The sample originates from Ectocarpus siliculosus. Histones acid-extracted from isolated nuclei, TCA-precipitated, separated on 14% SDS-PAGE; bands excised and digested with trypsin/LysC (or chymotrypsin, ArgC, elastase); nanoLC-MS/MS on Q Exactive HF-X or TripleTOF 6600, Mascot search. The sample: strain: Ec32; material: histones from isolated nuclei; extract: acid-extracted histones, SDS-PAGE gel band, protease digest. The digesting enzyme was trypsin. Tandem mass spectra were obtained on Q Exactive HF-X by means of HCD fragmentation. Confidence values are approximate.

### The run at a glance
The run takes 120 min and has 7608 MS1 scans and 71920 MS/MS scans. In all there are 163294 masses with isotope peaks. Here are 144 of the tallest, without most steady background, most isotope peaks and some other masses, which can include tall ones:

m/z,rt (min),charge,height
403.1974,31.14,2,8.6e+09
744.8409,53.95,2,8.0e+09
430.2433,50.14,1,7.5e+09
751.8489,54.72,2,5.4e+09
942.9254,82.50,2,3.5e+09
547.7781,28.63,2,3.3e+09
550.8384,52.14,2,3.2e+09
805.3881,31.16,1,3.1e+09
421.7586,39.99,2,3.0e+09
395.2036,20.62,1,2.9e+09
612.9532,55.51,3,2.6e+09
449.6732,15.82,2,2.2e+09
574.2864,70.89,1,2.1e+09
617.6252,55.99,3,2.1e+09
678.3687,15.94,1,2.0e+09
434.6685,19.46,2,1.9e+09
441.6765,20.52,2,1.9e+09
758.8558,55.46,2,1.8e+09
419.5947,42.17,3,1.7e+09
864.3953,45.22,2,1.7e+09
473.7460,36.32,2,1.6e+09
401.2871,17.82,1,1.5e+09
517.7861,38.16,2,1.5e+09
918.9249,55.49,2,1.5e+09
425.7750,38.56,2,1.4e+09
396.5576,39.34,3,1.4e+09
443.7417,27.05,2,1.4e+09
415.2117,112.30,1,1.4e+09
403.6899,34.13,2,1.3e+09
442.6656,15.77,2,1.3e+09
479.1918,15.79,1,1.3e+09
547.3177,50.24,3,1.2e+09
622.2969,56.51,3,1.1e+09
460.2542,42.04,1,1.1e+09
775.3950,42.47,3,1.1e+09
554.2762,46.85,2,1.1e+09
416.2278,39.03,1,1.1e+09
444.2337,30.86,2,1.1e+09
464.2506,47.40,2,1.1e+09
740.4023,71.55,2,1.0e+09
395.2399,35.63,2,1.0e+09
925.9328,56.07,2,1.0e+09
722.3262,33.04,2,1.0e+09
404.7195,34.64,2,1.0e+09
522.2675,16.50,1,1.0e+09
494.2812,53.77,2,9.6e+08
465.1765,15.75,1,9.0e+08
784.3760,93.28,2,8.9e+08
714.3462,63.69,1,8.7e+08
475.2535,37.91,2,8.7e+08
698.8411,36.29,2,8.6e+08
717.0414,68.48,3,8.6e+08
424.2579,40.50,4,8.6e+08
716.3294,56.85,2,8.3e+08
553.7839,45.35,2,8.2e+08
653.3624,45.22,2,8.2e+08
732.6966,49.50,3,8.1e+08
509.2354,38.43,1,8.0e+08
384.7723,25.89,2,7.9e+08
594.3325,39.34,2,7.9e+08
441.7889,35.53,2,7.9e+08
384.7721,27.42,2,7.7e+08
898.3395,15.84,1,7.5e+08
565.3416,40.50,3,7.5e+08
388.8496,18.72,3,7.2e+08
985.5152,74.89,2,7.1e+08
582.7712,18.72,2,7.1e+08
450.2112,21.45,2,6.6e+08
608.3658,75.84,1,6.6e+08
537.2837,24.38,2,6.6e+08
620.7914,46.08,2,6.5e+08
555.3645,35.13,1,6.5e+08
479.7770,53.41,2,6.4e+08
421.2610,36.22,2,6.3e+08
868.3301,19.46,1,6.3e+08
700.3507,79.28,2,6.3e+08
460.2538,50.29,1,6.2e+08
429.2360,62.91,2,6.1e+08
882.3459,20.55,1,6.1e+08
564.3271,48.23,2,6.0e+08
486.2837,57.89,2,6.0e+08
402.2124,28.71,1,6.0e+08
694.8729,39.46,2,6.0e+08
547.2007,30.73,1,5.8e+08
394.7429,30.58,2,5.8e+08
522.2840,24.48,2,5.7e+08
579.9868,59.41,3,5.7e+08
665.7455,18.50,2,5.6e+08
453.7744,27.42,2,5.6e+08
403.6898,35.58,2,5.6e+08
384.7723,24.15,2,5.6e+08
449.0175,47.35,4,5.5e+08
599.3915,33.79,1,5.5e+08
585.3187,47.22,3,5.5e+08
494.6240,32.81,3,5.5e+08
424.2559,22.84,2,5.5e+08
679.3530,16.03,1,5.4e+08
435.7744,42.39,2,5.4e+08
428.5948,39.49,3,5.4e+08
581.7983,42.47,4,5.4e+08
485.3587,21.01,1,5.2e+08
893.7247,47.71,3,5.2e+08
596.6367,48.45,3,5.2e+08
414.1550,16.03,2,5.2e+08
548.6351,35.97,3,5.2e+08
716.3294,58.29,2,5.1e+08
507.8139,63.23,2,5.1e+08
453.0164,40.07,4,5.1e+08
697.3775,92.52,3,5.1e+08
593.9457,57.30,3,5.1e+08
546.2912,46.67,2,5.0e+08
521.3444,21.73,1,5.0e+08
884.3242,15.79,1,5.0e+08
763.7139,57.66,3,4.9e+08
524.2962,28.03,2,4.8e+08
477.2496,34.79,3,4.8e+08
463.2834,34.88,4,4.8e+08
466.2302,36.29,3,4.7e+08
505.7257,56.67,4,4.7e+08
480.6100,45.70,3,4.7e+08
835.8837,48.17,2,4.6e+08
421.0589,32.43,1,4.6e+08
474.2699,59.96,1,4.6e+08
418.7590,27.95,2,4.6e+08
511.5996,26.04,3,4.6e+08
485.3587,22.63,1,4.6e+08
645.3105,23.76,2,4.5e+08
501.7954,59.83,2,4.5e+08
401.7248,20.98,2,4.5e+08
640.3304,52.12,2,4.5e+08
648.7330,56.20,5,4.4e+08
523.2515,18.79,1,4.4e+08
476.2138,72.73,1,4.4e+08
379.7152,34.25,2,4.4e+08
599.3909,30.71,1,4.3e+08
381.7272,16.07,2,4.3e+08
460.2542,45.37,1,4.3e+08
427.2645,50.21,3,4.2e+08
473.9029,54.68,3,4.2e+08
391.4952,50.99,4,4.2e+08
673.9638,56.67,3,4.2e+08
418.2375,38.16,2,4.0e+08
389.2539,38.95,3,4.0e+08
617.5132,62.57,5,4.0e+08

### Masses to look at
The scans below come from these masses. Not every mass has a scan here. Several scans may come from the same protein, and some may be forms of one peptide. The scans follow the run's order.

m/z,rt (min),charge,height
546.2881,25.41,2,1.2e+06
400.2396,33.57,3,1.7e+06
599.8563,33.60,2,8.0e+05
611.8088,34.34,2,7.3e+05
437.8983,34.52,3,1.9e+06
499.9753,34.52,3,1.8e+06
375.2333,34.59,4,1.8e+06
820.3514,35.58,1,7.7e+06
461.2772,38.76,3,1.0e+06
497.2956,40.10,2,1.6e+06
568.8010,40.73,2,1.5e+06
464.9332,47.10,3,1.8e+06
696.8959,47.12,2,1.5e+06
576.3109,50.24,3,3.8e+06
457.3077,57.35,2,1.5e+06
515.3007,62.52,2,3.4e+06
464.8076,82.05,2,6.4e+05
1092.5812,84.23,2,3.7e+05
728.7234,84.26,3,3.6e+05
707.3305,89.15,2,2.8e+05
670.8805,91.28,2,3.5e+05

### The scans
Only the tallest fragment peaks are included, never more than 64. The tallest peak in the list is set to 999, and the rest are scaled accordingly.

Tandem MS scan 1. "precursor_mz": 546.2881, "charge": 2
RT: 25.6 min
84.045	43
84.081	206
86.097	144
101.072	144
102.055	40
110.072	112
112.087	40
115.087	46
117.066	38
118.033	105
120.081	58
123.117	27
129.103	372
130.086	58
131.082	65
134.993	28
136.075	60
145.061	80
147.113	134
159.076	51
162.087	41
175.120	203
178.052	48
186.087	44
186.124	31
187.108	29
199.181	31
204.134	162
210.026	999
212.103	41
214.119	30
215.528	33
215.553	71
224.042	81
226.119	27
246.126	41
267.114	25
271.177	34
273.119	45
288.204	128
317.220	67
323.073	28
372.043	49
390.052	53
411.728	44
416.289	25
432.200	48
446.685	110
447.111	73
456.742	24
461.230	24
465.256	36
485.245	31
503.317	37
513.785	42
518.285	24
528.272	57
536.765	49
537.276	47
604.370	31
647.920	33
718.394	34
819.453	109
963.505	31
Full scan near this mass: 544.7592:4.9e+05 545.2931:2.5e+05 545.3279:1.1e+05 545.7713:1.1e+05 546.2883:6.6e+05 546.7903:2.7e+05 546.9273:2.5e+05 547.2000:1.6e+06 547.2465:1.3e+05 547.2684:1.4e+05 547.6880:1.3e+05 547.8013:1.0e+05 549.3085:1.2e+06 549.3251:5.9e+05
Annotation: [(129.103, "y1-H2O"), (84.081, "imm K-NH3"), (204.134, "y2"), (86.097, "imm L/I"), (101.072, "imm Q"), (147.113, "y1"), (819.453, "y8"), (145.061, "b2"), (317.220, "y3"), (130.086, "y1-NH3"), (537.276, "p-H2O^2"), (273.119, "b3"), (84.045, "imm Q-NH3"), (117.066, "a2"), (503.317, "y5"), (465.256, "y9-H2O^2"), (604.370, "y6"), (186.124, "y2-H2O"), (187.108, "y2-NH3"), (416.289, "y4")]
Candidate: SGQTNTSVLGK
How sure: confident

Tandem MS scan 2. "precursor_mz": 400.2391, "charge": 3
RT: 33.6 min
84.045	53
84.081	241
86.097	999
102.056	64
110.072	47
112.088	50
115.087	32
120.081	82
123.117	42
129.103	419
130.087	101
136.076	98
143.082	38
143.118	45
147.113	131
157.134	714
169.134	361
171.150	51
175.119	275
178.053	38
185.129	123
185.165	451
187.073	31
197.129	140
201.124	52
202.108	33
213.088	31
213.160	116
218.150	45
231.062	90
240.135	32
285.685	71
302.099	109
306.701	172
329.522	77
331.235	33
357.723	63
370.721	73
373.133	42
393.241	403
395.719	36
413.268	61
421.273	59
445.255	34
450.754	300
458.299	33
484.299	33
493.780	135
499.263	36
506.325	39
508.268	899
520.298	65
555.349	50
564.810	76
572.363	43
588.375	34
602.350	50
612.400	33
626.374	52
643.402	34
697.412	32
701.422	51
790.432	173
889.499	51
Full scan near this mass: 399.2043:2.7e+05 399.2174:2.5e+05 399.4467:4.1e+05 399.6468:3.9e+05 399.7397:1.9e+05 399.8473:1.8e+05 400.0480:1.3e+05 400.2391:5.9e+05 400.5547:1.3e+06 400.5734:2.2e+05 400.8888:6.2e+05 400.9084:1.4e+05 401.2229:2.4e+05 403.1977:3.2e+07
Annotation: [(86.097, "imm L/I"), (185.165, "a2"), (129.103, "y1-H2O"), (84.081, "imm K-NH3"), (790.432, "y7"), (493.780, "y9^2"), (147.113, "y1"), (213.160, "b2"), (130.087, "y1-NH3"), (329.522, "y9^3"), (285.685, "y5-H2O^2"), (102.056, "imm E"), (84.045, "imm E-H2O"), (201.124, "y2-NH3"), (889.499, "y8"), (218.150, "y2"), (395.719, "y7^2"), (445.255, "y8^2"), (588.375, "y5"), (331.235, "y3")]
Candidate: LVPVSDEKLAK
How sure: confident

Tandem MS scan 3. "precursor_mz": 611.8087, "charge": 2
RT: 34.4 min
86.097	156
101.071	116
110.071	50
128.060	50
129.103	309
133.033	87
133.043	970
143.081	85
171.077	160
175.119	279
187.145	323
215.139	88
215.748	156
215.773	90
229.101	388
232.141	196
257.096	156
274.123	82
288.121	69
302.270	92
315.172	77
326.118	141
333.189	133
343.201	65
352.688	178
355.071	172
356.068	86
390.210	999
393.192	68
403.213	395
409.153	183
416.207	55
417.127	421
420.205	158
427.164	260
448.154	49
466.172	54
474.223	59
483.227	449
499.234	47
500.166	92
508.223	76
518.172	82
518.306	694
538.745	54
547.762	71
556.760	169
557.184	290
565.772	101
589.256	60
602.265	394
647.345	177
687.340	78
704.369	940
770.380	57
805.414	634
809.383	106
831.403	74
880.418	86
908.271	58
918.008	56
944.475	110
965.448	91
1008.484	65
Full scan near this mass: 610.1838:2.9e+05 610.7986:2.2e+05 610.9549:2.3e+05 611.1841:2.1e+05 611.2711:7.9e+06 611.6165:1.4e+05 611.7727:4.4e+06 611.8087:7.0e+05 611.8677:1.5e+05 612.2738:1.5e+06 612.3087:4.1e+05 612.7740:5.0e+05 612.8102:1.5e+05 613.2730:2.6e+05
Annotation: [(187.145, "a2"), (175.119, "y1"), (86.097, "imm L/I"), (101.071, "imm Q"), (944.475, "y9-CH4SO"), (809.383, "y7"), (215.139, "b2"), (880.418, "y8"), (508.223, "y4"), (393.192, "y3"), (1008.484, "y9"), (343.201, "b3")]
Candidate: TIQASTIDAM[+15.9949]R
How sure: probable

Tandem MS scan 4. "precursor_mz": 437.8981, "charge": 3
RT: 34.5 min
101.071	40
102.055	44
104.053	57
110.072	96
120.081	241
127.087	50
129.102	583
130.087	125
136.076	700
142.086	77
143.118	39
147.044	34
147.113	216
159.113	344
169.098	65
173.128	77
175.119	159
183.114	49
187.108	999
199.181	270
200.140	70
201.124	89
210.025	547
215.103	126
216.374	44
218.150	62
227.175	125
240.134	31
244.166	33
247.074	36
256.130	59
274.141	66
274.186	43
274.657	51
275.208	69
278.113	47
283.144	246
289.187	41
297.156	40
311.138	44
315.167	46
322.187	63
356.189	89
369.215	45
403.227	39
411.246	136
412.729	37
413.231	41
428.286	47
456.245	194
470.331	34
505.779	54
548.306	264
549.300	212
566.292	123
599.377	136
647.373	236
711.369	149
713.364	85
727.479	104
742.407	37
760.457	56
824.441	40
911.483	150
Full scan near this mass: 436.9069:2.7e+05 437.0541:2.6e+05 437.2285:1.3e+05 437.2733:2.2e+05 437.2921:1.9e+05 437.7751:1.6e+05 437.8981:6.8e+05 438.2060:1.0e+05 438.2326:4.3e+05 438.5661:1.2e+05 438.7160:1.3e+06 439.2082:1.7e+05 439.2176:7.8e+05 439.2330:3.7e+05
Annotation: [(187.108, "a2"), (136.076, "imm Y"), (548.306, "y4"), (549.300, "y9^2"), (456.245, "y7^2"), (175.119, "y1"), (911.483, "y7"), (711.369, "y5"), (411.246, "y3"), (215.103, "b2"), (110.072, "imm H"), (201.124, "int. SL"), (356.189, "y5^2"), (173.128, "int. SL-CO"), (274.141, "a3"), (505.779, "y8^2"), (274.657, "y4^2"), (183.114, "int. SL-H2O"), (274.186, "y2"), (824.441, "y6"), (412.729, "y6^2")]
Candidate: DVSVSLYHHVR
How sure: confident

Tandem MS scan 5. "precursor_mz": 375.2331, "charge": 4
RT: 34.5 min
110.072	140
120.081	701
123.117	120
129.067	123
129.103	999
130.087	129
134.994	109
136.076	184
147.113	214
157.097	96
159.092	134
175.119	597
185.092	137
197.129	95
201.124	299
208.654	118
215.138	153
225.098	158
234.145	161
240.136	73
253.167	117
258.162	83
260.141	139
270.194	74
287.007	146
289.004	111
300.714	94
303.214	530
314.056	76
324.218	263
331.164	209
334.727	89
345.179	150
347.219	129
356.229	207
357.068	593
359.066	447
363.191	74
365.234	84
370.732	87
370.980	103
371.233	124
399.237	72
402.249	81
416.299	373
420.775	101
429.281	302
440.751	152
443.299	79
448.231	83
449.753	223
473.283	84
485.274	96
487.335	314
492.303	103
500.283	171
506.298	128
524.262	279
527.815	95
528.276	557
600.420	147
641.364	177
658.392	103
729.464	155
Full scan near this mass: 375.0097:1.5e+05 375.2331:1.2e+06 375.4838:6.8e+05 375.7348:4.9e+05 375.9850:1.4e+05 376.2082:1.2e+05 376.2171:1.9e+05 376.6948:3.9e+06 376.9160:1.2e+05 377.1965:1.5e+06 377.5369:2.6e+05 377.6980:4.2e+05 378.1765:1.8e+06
Annotation: [(175.119, "y1"), (528.276, "b4"), (303.214, "y2"), (416.299, "y3"), (487.335, "y4"), (429.281, "y7^2"), (324.218, "y8^3"), (449.753, "b7^2"), (356.229, "y6-H2O^2"), (641.364, "b5"), (500.283, "a4"), (729.464, "y6"), (440.751, "b7-H2O^2"), (600.420, "y5"), (506.298, "b8^2"), (371.233, "p-NH3^4 isotope"), (208.654, "y3^2"), (253.167, "b2-NH3"), (370.980, "p-NH3^4"), (420.775, "y7-NH3^2"), (300.714, "y5^2"), (370.732, "p-H2O^4"), (365.234, "y6^2"), (270.194, "b2"), (399.237, "b3")]
Candidate: LREELKEIALKR
How sure: confident

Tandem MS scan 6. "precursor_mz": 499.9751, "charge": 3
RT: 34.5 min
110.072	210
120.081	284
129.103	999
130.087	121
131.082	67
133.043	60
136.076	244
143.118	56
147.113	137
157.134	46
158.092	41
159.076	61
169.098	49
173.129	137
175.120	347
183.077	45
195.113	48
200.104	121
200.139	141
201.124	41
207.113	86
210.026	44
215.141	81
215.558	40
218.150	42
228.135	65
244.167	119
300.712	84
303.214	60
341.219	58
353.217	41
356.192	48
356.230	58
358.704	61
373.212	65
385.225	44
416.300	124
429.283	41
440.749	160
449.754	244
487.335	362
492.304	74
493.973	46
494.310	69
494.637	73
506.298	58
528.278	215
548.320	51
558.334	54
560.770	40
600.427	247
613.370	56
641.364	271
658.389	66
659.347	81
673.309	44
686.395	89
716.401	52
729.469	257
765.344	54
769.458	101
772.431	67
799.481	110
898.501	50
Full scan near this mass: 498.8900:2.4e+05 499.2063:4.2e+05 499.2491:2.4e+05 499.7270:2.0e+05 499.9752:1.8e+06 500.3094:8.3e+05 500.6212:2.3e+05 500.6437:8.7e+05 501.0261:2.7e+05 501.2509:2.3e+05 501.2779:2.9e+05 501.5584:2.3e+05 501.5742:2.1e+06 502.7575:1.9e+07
Same neutral mass as scan 5, at another charge and at about the same time. Recurring here: that scan's y1, y2, y3, y4, y5, y5^2, y6 and y7^2.
Annotation: [(487.335, "y4"), (175.120, "y1"), (641.364, "b5"), (729.469, "y6"), (600.427, "y5"), (449.754, "b7^2"), (528.278, "b4"), (440.749, "b7-H2O^2"), (200.139, "y3-NH3^2"), (416.300, "y3"), (244.167, "y4^2"), (769.458, "b6"), (300.712, "y5^2"), (494.310, "p-H2O^3 isotope"), (303.214, "y2"), (506.298, "b8^2"), (356.230, "y6-H2O^2"), (613.370, "a5"), (898.501, "b7"), (493.973, "p-H2O^3"), (385.225, "b6^2"), (429.283, "y7^2"), (158.092, "y1-NH3")]
Candidate: LREELKEIALKR
How sure: confident

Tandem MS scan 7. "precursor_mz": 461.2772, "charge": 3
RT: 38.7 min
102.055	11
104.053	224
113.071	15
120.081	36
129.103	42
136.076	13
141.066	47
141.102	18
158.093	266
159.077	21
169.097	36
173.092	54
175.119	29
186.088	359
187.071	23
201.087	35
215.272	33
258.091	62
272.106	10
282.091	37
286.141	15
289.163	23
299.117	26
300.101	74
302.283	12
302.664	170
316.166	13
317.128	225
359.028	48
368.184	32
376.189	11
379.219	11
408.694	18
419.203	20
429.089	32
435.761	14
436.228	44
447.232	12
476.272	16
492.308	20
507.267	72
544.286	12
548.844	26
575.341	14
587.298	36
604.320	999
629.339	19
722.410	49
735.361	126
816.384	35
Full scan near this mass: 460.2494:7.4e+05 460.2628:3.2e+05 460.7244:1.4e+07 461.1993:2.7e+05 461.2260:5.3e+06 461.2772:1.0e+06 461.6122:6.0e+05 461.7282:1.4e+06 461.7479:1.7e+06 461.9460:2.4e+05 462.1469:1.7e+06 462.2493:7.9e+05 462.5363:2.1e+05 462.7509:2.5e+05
Annotation: [(158.093, "y1-NH3"), (175.119, "y1"), (548.844, "y10^2"), (187.071, "b2"), (159.077, "a2"), (492.308, "y9^2"), (629.339, "y6"), (286.141, "b3"), (435.761, "y8^2"), (379.219, "y7^2")]
Candidate: DAVLILKGPDKGR
How sure: probable
Probable co-eluting peptide: NAMPAFGGR, 2+, precursor 460.72. Ions: b2 186.088, y3 289.163, b3 317.128, y4 436.228, y5 507.267, y6 604.320, y7 735.361

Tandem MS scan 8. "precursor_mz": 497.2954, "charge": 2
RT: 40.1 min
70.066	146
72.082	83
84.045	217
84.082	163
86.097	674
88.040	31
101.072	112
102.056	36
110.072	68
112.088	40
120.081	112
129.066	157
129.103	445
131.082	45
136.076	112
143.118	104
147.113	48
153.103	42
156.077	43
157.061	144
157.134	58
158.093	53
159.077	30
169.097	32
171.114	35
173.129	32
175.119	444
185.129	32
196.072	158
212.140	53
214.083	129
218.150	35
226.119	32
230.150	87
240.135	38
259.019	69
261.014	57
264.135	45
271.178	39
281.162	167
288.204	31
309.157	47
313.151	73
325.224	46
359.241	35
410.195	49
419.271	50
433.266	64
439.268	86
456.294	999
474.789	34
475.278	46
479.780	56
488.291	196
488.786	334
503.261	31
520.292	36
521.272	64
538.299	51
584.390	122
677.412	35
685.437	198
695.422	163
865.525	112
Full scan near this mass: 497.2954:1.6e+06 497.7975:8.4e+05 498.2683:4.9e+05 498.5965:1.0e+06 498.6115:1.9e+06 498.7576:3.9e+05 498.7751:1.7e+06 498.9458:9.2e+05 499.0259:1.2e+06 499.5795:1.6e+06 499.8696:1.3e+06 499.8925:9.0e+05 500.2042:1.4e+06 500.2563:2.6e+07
Annotation: no ion series assigned
Candidate: unidentified

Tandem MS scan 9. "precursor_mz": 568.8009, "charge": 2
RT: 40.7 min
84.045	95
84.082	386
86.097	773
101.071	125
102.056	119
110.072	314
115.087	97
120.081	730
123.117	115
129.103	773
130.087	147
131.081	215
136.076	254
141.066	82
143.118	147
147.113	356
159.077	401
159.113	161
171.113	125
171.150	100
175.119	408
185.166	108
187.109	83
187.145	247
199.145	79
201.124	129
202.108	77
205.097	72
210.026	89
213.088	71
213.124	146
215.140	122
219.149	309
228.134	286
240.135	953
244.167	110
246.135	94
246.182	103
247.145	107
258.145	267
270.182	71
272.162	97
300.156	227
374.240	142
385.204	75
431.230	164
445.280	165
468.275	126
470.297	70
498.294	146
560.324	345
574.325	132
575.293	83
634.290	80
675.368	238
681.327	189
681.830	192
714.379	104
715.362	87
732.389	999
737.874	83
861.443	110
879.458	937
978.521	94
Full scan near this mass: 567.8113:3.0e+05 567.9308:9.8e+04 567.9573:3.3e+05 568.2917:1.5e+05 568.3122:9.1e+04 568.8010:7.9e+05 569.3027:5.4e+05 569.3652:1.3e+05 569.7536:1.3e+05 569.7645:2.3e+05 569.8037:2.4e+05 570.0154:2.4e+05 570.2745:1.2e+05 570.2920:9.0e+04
Annotation: [(732.389, "y7"), (240.135, "b3-H2O"), (879.458, "y8"), (129.103, "y1-H2O"), (120.081, "imm F"), (159.077, "b2"), (84.082, "imm K-NH3"), (147.113, "y1"), (219.149, "int. VF-CO"), (228.134, "int. QV"), (258.145, "b3"), (675.368, "y6"), (131.081, "a2"), (445.280, "y4"), (431.230, "y8-H2O^2"), (159.113, "int. SV-CO"), (130.087, "y1-NH3"), (374.240, "y3"), (574.325, "y5"), (101.071, "imm Q"), (102.056, "imm E"), (861.443, "y8-H2O"), (247.145, "int. VF"), (714.379, "y7-H2O"), (246.182, "y2"), (84.045, "imm E-H2O"), (978.521, "y9"), (715.362, "y7-NH3"), (187.109, "int. SV"), (141.066, "b2-H2O"), (205.097, "int. FG")]
Candidate: ASVFGTEAQVK
How sure: confident

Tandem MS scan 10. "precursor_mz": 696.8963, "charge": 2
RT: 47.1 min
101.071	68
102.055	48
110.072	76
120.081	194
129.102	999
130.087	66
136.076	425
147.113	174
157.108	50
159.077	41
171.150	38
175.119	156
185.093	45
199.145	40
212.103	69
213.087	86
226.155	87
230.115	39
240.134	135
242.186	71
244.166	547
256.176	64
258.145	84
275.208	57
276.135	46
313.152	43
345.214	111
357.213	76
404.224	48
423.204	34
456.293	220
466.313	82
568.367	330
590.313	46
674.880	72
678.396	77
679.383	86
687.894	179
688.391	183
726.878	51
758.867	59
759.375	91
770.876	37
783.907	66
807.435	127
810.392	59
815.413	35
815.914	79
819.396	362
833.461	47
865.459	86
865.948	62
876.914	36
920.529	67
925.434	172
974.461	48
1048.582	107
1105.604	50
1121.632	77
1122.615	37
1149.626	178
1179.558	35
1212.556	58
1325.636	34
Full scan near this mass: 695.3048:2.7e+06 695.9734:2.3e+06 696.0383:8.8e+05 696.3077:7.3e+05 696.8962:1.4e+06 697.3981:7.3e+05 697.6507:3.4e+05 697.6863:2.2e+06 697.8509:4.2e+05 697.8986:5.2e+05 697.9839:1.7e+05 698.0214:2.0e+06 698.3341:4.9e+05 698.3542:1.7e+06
Annotation: [(129.102, "y1-H2O"), (244.166, "y2"), (688.391, "p-H2O^2 isotope"), (687.894, "p-H2O^2"), (1149.626, "b10"), (147.113, "y1"), (807.435, "b7"), (345.214, "y3"), (1048.582, "b9"), (226.155, "y2-H2O"), (466.313, "b4"), (1121.632, "a10"), (678.396, "b6"), (101.071, "imm Q"), (920.529, "b8"), (130.087, "y1-NH3"), (256.176, "b2"), (102.055, "imm E"), (404.224, "b7^2")]
Candidate: RVPLPDELQTPK
How sure: confident

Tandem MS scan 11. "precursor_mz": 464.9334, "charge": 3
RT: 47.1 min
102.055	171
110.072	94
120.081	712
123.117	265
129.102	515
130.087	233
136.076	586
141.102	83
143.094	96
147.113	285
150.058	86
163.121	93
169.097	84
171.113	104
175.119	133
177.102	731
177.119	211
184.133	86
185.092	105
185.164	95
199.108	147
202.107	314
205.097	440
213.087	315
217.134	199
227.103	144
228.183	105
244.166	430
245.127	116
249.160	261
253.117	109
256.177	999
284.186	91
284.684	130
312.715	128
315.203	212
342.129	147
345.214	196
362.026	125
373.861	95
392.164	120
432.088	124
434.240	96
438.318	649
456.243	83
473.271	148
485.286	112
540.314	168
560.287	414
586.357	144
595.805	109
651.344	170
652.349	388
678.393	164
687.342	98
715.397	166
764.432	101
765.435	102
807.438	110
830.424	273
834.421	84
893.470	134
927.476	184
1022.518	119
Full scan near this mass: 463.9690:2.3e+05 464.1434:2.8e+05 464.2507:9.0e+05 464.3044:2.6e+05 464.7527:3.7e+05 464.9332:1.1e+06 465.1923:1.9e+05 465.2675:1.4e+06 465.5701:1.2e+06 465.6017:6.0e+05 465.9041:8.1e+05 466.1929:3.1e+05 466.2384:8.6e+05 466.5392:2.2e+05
Same neutral mass as scan 10, at another charge and at about the same time. Recurring here: that scan's b2, b6, b7, y1, y2 and y3.
Annotation: [(256.177, "b2"), (120.081, "b2-NH3^2"), (129.102, "y1-H2O"), (244.166, "y2"), (147.113, "y1"), (830.424, "y7"), (130.087, "y1-NH3"), (177.119, "b3^2"), (345.214, "y3"), (927.476, "y8"), (102.055, "imm E"), (715.397, "y6"), (678.393, "b6"), (473.271, "y4"), (342.129, "int. PDE"), (586.357, "y5"), (807.438, "b7"), (228.183, "a2"), (456.243, "y4-NH3")]
Candidate: RVPLPDELQTPK
How sure: confident

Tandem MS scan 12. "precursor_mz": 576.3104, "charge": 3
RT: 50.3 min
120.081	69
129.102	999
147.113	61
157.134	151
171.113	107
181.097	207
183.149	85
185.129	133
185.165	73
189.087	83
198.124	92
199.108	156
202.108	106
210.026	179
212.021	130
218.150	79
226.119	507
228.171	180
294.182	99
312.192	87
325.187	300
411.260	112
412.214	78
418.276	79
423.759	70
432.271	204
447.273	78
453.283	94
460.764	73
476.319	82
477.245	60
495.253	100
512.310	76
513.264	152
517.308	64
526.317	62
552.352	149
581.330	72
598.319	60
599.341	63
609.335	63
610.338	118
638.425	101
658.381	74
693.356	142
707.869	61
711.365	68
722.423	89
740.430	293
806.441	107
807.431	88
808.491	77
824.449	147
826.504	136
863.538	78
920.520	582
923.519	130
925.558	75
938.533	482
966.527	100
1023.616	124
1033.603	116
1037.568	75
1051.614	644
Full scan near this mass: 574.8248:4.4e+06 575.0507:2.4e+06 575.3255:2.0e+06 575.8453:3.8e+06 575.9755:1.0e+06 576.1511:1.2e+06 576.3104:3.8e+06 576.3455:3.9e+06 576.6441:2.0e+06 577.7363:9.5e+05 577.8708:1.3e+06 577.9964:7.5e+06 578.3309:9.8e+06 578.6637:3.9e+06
Annotation: [(129.102, "y1-H2O"), (513.264, "y9^2"), (157.134, "a2"), (185.129, "b2"), (218.150, "y2"), (658.381, "y6"), (120.081, "imm F"), (147.113, "y1"), (598.319, "y11^2")]
Candidate: IAQFAGIEHTPETIAK picked at isotope +1
How sure: likely

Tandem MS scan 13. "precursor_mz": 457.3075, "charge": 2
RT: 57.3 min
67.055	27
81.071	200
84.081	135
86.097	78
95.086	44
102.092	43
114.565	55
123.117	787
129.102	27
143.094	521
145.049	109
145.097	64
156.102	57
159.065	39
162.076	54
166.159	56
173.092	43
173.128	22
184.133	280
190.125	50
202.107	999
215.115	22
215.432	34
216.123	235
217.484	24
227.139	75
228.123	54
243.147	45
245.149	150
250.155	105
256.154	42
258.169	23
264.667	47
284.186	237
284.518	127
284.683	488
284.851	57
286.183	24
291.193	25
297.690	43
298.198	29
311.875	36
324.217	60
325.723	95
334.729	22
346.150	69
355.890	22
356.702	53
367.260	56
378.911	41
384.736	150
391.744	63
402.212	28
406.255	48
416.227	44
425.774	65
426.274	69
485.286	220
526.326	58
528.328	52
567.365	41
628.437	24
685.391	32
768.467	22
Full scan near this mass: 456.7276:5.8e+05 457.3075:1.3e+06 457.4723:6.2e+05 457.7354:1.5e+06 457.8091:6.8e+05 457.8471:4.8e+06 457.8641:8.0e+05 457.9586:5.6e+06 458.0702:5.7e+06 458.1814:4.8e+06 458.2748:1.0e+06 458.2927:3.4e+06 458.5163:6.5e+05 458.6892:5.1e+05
Annotation: [(84.081, "imm K-NH3"), (86.097, "imm L/I"), (145.097, "a2"), (173.092, "b2"), (129.102, "y1-H2O"), (628.437, "y6")]
Candidate: TAIVVGIIK
How sure: probable

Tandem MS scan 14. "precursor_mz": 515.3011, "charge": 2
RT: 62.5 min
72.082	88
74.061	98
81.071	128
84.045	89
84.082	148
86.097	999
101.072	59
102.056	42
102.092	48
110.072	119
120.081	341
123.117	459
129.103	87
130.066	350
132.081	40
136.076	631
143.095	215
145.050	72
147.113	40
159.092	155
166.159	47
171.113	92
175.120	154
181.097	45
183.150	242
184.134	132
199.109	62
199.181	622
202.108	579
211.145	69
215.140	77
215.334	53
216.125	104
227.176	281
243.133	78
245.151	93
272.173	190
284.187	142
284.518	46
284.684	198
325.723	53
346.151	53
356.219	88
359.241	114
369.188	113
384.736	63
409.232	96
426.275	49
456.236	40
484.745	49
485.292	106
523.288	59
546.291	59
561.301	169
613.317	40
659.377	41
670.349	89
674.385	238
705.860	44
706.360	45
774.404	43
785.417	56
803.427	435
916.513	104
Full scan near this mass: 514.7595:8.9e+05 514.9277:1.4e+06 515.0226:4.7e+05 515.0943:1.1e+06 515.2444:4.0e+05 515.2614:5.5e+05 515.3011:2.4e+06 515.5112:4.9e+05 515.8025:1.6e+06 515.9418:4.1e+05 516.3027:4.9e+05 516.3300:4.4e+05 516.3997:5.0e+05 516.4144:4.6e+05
Annotation: [(86.097, "imm L/I"), (199.181, "a2"), (803.427, "y7"), (227.176, "b2"), (674.385, "y6"), (561.301, "y5"), (175.120, "y1"), (359.241, "y3"), (916.513, "y8"), (84.045, "imm E-H2O"), (356.219, "b3"), (785.417, "y7-H2O"), (102.056, "imm E")]
Candidate: ILELSDIAR
How sure: confident
Probable co-eluting peptide: TPPAGVFYQGWSATPIANGSLGHDIHHPR, 6+, precursor 514.76. Ions: b2 199.109, y2 272.173, y3 409.232, b6 523.288, y4 546.291, y5 659.377, y6 774.404

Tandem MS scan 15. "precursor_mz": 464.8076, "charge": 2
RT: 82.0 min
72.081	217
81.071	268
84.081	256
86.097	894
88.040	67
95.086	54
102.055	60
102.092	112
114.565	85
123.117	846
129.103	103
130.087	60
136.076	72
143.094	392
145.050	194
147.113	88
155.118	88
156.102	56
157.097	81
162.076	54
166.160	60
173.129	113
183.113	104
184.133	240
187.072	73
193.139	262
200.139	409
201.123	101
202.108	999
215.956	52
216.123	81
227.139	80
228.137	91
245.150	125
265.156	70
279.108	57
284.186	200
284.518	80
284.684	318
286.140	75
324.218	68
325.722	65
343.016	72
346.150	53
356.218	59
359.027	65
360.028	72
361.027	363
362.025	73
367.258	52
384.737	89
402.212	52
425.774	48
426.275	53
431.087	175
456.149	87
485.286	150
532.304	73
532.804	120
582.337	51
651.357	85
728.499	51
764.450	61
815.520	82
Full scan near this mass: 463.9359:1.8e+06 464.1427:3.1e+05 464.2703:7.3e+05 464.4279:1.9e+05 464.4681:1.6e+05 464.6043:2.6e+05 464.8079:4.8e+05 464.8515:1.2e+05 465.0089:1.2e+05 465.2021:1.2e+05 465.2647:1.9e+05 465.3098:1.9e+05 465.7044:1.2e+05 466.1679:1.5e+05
Annotation: [(86.097, "imm L/I"), (84.081, "imm K-NH3"), (173.129, "a2"), (183.113, "b2-H2O"), (129.103, "y1-H2O"), (201.123, "b2"), (147.113, "y1"), (815.520, "y7"), (102.055, "imm E"), (130.087, "y1-NH3"), (728.499, "y6")]
Candidate: ISLIELLK
How sure: probable

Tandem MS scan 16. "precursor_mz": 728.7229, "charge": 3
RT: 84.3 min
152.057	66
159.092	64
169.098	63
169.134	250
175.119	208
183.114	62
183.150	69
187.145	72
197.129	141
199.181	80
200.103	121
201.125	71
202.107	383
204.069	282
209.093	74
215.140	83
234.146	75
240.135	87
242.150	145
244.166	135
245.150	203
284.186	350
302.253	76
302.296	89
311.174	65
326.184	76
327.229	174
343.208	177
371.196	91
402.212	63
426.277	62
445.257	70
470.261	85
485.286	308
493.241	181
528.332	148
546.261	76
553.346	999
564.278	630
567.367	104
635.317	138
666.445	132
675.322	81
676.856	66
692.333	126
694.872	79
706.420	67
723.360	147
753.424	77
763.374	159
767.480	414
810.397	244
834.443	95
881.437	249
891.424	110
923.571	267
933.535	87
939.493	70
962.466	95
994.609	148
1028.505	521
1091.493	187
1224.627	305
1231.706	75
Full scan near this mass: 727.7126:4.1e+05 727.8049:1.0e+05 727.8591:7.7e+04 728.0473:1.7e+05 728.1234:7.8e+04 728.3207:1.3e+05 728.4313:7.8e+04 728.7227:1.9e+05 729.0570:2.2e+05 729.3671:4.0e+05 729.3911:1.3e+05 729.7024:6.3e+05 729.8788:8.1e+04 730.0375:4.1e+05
Annotation: [(553.346, "y5"), (767.480, "y7"), (923.571, "y9"), (175.119, "y1"), (1091.493, "b9"), (343.208, "y3"), (994.609, "y10"), (242.150, "b2"), (371.196, "b3"), (470.261, "b4"), (326.184, "y3-NH3")]
Candidate: LQEVYEEAEVAGVTIPIPAR
How sure: confident

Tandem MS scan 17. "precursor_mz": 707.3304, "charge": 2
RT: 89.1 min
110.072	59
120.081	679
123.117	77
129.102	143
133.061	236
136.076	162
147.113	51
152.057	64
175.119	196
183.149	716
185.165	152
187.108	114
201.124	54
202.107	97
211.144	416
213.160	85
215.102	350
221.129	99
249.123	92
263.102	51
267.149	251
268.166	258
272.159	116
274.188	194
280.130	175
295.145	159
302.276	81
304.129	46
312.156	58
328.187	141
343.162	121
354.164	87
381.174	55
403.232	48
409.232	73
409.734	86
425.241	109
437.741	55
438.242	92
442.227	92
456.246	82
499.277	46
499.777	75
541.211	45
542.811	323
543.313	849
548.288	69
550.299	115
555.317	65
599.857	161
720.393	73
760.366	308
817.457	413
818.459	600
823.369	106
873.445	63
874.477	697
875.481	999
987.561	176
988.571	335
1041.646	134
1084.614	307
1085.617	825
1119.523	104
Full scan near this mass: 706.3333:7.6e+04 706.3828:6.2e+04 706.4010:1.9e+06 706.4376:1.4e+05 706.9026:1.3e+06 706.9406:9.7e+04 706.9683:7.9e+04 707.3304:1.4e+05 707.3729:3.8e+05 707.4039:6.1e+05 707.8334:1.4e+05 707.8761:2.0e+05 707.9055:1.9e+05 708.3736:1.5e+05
Annotation: [(120.081, "imm F"), (760.366, "y6"), (267.149, "a2"), (175.119, "y1"), (295.145, "b2"), (1119.523, "y9"), (548.288, "y4"), (873.445, "y7"), (541.211, "b4")]
Candidate: FFMDIPDEMLR
How sure: probable
Probable co-eluting peptide: VDLPLGPGLFEVR, 2+, precursor 706.40. Ions: b2 215.102, y2 274.188, b3 328.187, y3 403.232, b4 425.241, y4 550.299, y7 817.457, y8 874.477, y9 987.561, y10 1084.614

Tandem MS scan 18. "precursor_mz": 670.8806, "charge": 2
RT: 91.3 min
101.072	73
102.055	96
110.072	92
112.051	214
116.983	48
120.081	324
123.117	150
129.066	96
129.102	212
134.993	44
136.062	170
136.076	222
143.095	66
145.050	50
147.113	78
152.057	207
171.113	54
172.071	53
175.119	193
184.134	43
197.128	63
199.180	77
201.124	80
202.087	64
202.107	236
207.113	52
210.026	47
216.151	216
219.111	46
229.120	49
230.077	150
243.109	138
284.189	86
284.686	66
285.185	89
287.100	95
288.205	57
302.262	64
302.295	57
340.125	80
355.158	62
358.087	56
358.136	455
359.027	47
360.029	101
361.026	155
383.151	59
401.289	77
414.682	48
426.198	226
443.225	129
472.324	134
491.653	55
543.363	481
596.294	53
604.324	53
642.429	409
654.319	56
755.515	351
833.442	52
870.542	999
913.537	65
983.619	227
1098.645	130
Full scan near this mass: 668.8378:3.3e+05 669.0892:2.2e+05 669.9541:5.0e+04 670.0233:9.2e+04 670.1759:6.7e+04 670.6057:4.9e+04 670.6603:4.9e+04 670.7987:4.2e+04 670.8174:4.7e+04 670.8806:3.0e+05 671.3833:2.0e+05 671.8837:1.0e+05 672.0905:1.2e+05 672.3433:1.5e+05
Annotation: [(870.542, "y8"), (543.363, "y5"), (358.136, "b4"), (642.429, "y6"), (755.515, "y7"), (983.619, "y9"), (175.119, "y1"), (230.077, "int. ND"), (243.109, "b3"), (472.324, "y4"), (1098.645, "y10"), (129.066, "b2"), (287.100, "int. GND"), (201.124, "int. DI-CO"), (340.125, "b4-H2O"), (401.289, "y3"), (101.072, "a2"), (288.205, "y2"), (171.113, "int. VA"), (172.071, "int. GN"), (229.120, "int. DI")]
Candidate: AGNDIDLVAALLR
How sure: confident

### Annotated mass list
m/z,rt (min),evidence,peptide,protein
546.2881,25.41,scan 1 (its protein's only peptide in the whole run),SGQTNTSVLGK,EIF4E-like2 (rests on one peptide)
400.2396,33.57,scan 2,LVPVSDEKLAK,KOW domain-containing protein (D7FKF8)
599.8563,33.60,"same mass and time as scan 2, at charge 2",LVPVSDEKLAK,KOW domain-containing protein (D7FKF8)
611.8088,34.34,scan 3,TIQASTIDAM[+15.9949]R,Aryl sulfotransferase (D7G187)
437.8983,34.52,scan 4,DVSVSLYHHVR,Aryl sulfotransferase (D7G187)
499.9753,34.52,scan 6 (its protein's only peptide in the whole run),LREELKEIALKR,COX assembly mitochondrial protein (D8LC11) (rests on one peptide)
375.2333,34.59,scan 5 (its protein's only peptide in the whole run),LREELKEIALKR,COX assembly mitochondrial protein (D8LC11) (rests on one peptide)
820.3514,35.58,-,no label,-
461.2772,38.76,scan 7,DAVLILKGPDKGR,KOW domain-containing protein (D7FKF8)
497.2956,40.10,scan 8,no label,-
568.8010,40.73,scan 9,ASVFGTEAQVK,Plastid lipid-associated protein/fibrillin conserved domain-containing protein (D8LT52)
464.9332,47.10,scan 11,RVPLPDELQTPK,KOW domain-containing protein (D7FKF8)
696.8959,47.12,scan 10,RVPLPDELQTPK,KOW domain-containing protein (D7FKF8)
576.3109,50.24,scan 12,IAQFAGIEHTPETIAK picked at isotope +1 (uncertain),"Aryl sulfotransferase (D7G187), if the peptide is right"
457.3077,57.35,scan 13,TAIVVGIIK,KOW domain-containing protein (D7FKF8)
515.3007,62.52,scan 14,ILELSDIAR,KOW domain-containing protein (D7FKF8)
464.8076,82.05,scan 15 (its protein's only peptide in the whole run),ISLIELLK,rps11 (rests on one peptide)
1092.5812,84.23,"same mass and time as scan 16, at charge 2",LQEVYEEAEVAGVTIPIPAR,Plastid lipid-associated protein/fibrillin conserved domain-containing protein (D8LT52)
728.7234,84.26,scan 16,LQEVYEEAEVAGVTIPIPAR,Plastid lipid-associated protein/fibrillin conserved domain-containing protein (D8LT52)
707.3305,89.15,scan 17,FFMDIPDEMLR,KOW domain-containing protein (D7FKF8)
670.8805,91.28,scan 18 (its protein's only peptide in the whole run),AGNDIDLVAALLR,"Phosphatidylinositol-3,4,5-trisphosphate 3-phosphatase (D8LKP3) (rests on one peptide)"

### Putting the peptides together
- Scans 2, 7, 10, 11, 13, 14 and 17: 6 peptides of KOW domain-containing protein (Esi_0144_0014, D7FKF8). These scans cover residues 147-158, 168-178, 300-310, 323-344 and 363-371 of its 389 residues.
- Scans 3 and 4: 2 peptides of Aryl sulfotransferase (Esi_0442_0008, D7G187). These scans cover residues 182-192 and 273-283 of its 341 residues. Scan 12 may belong here too.
- Scans 9 and 16: 2 peptides of Plastid lipid-associated protein/fibrillin conserved domain-containing protein (Esi_0078_0066, D8LT52). These scans cover residues 116-126 and 139-158 of its 241 residues.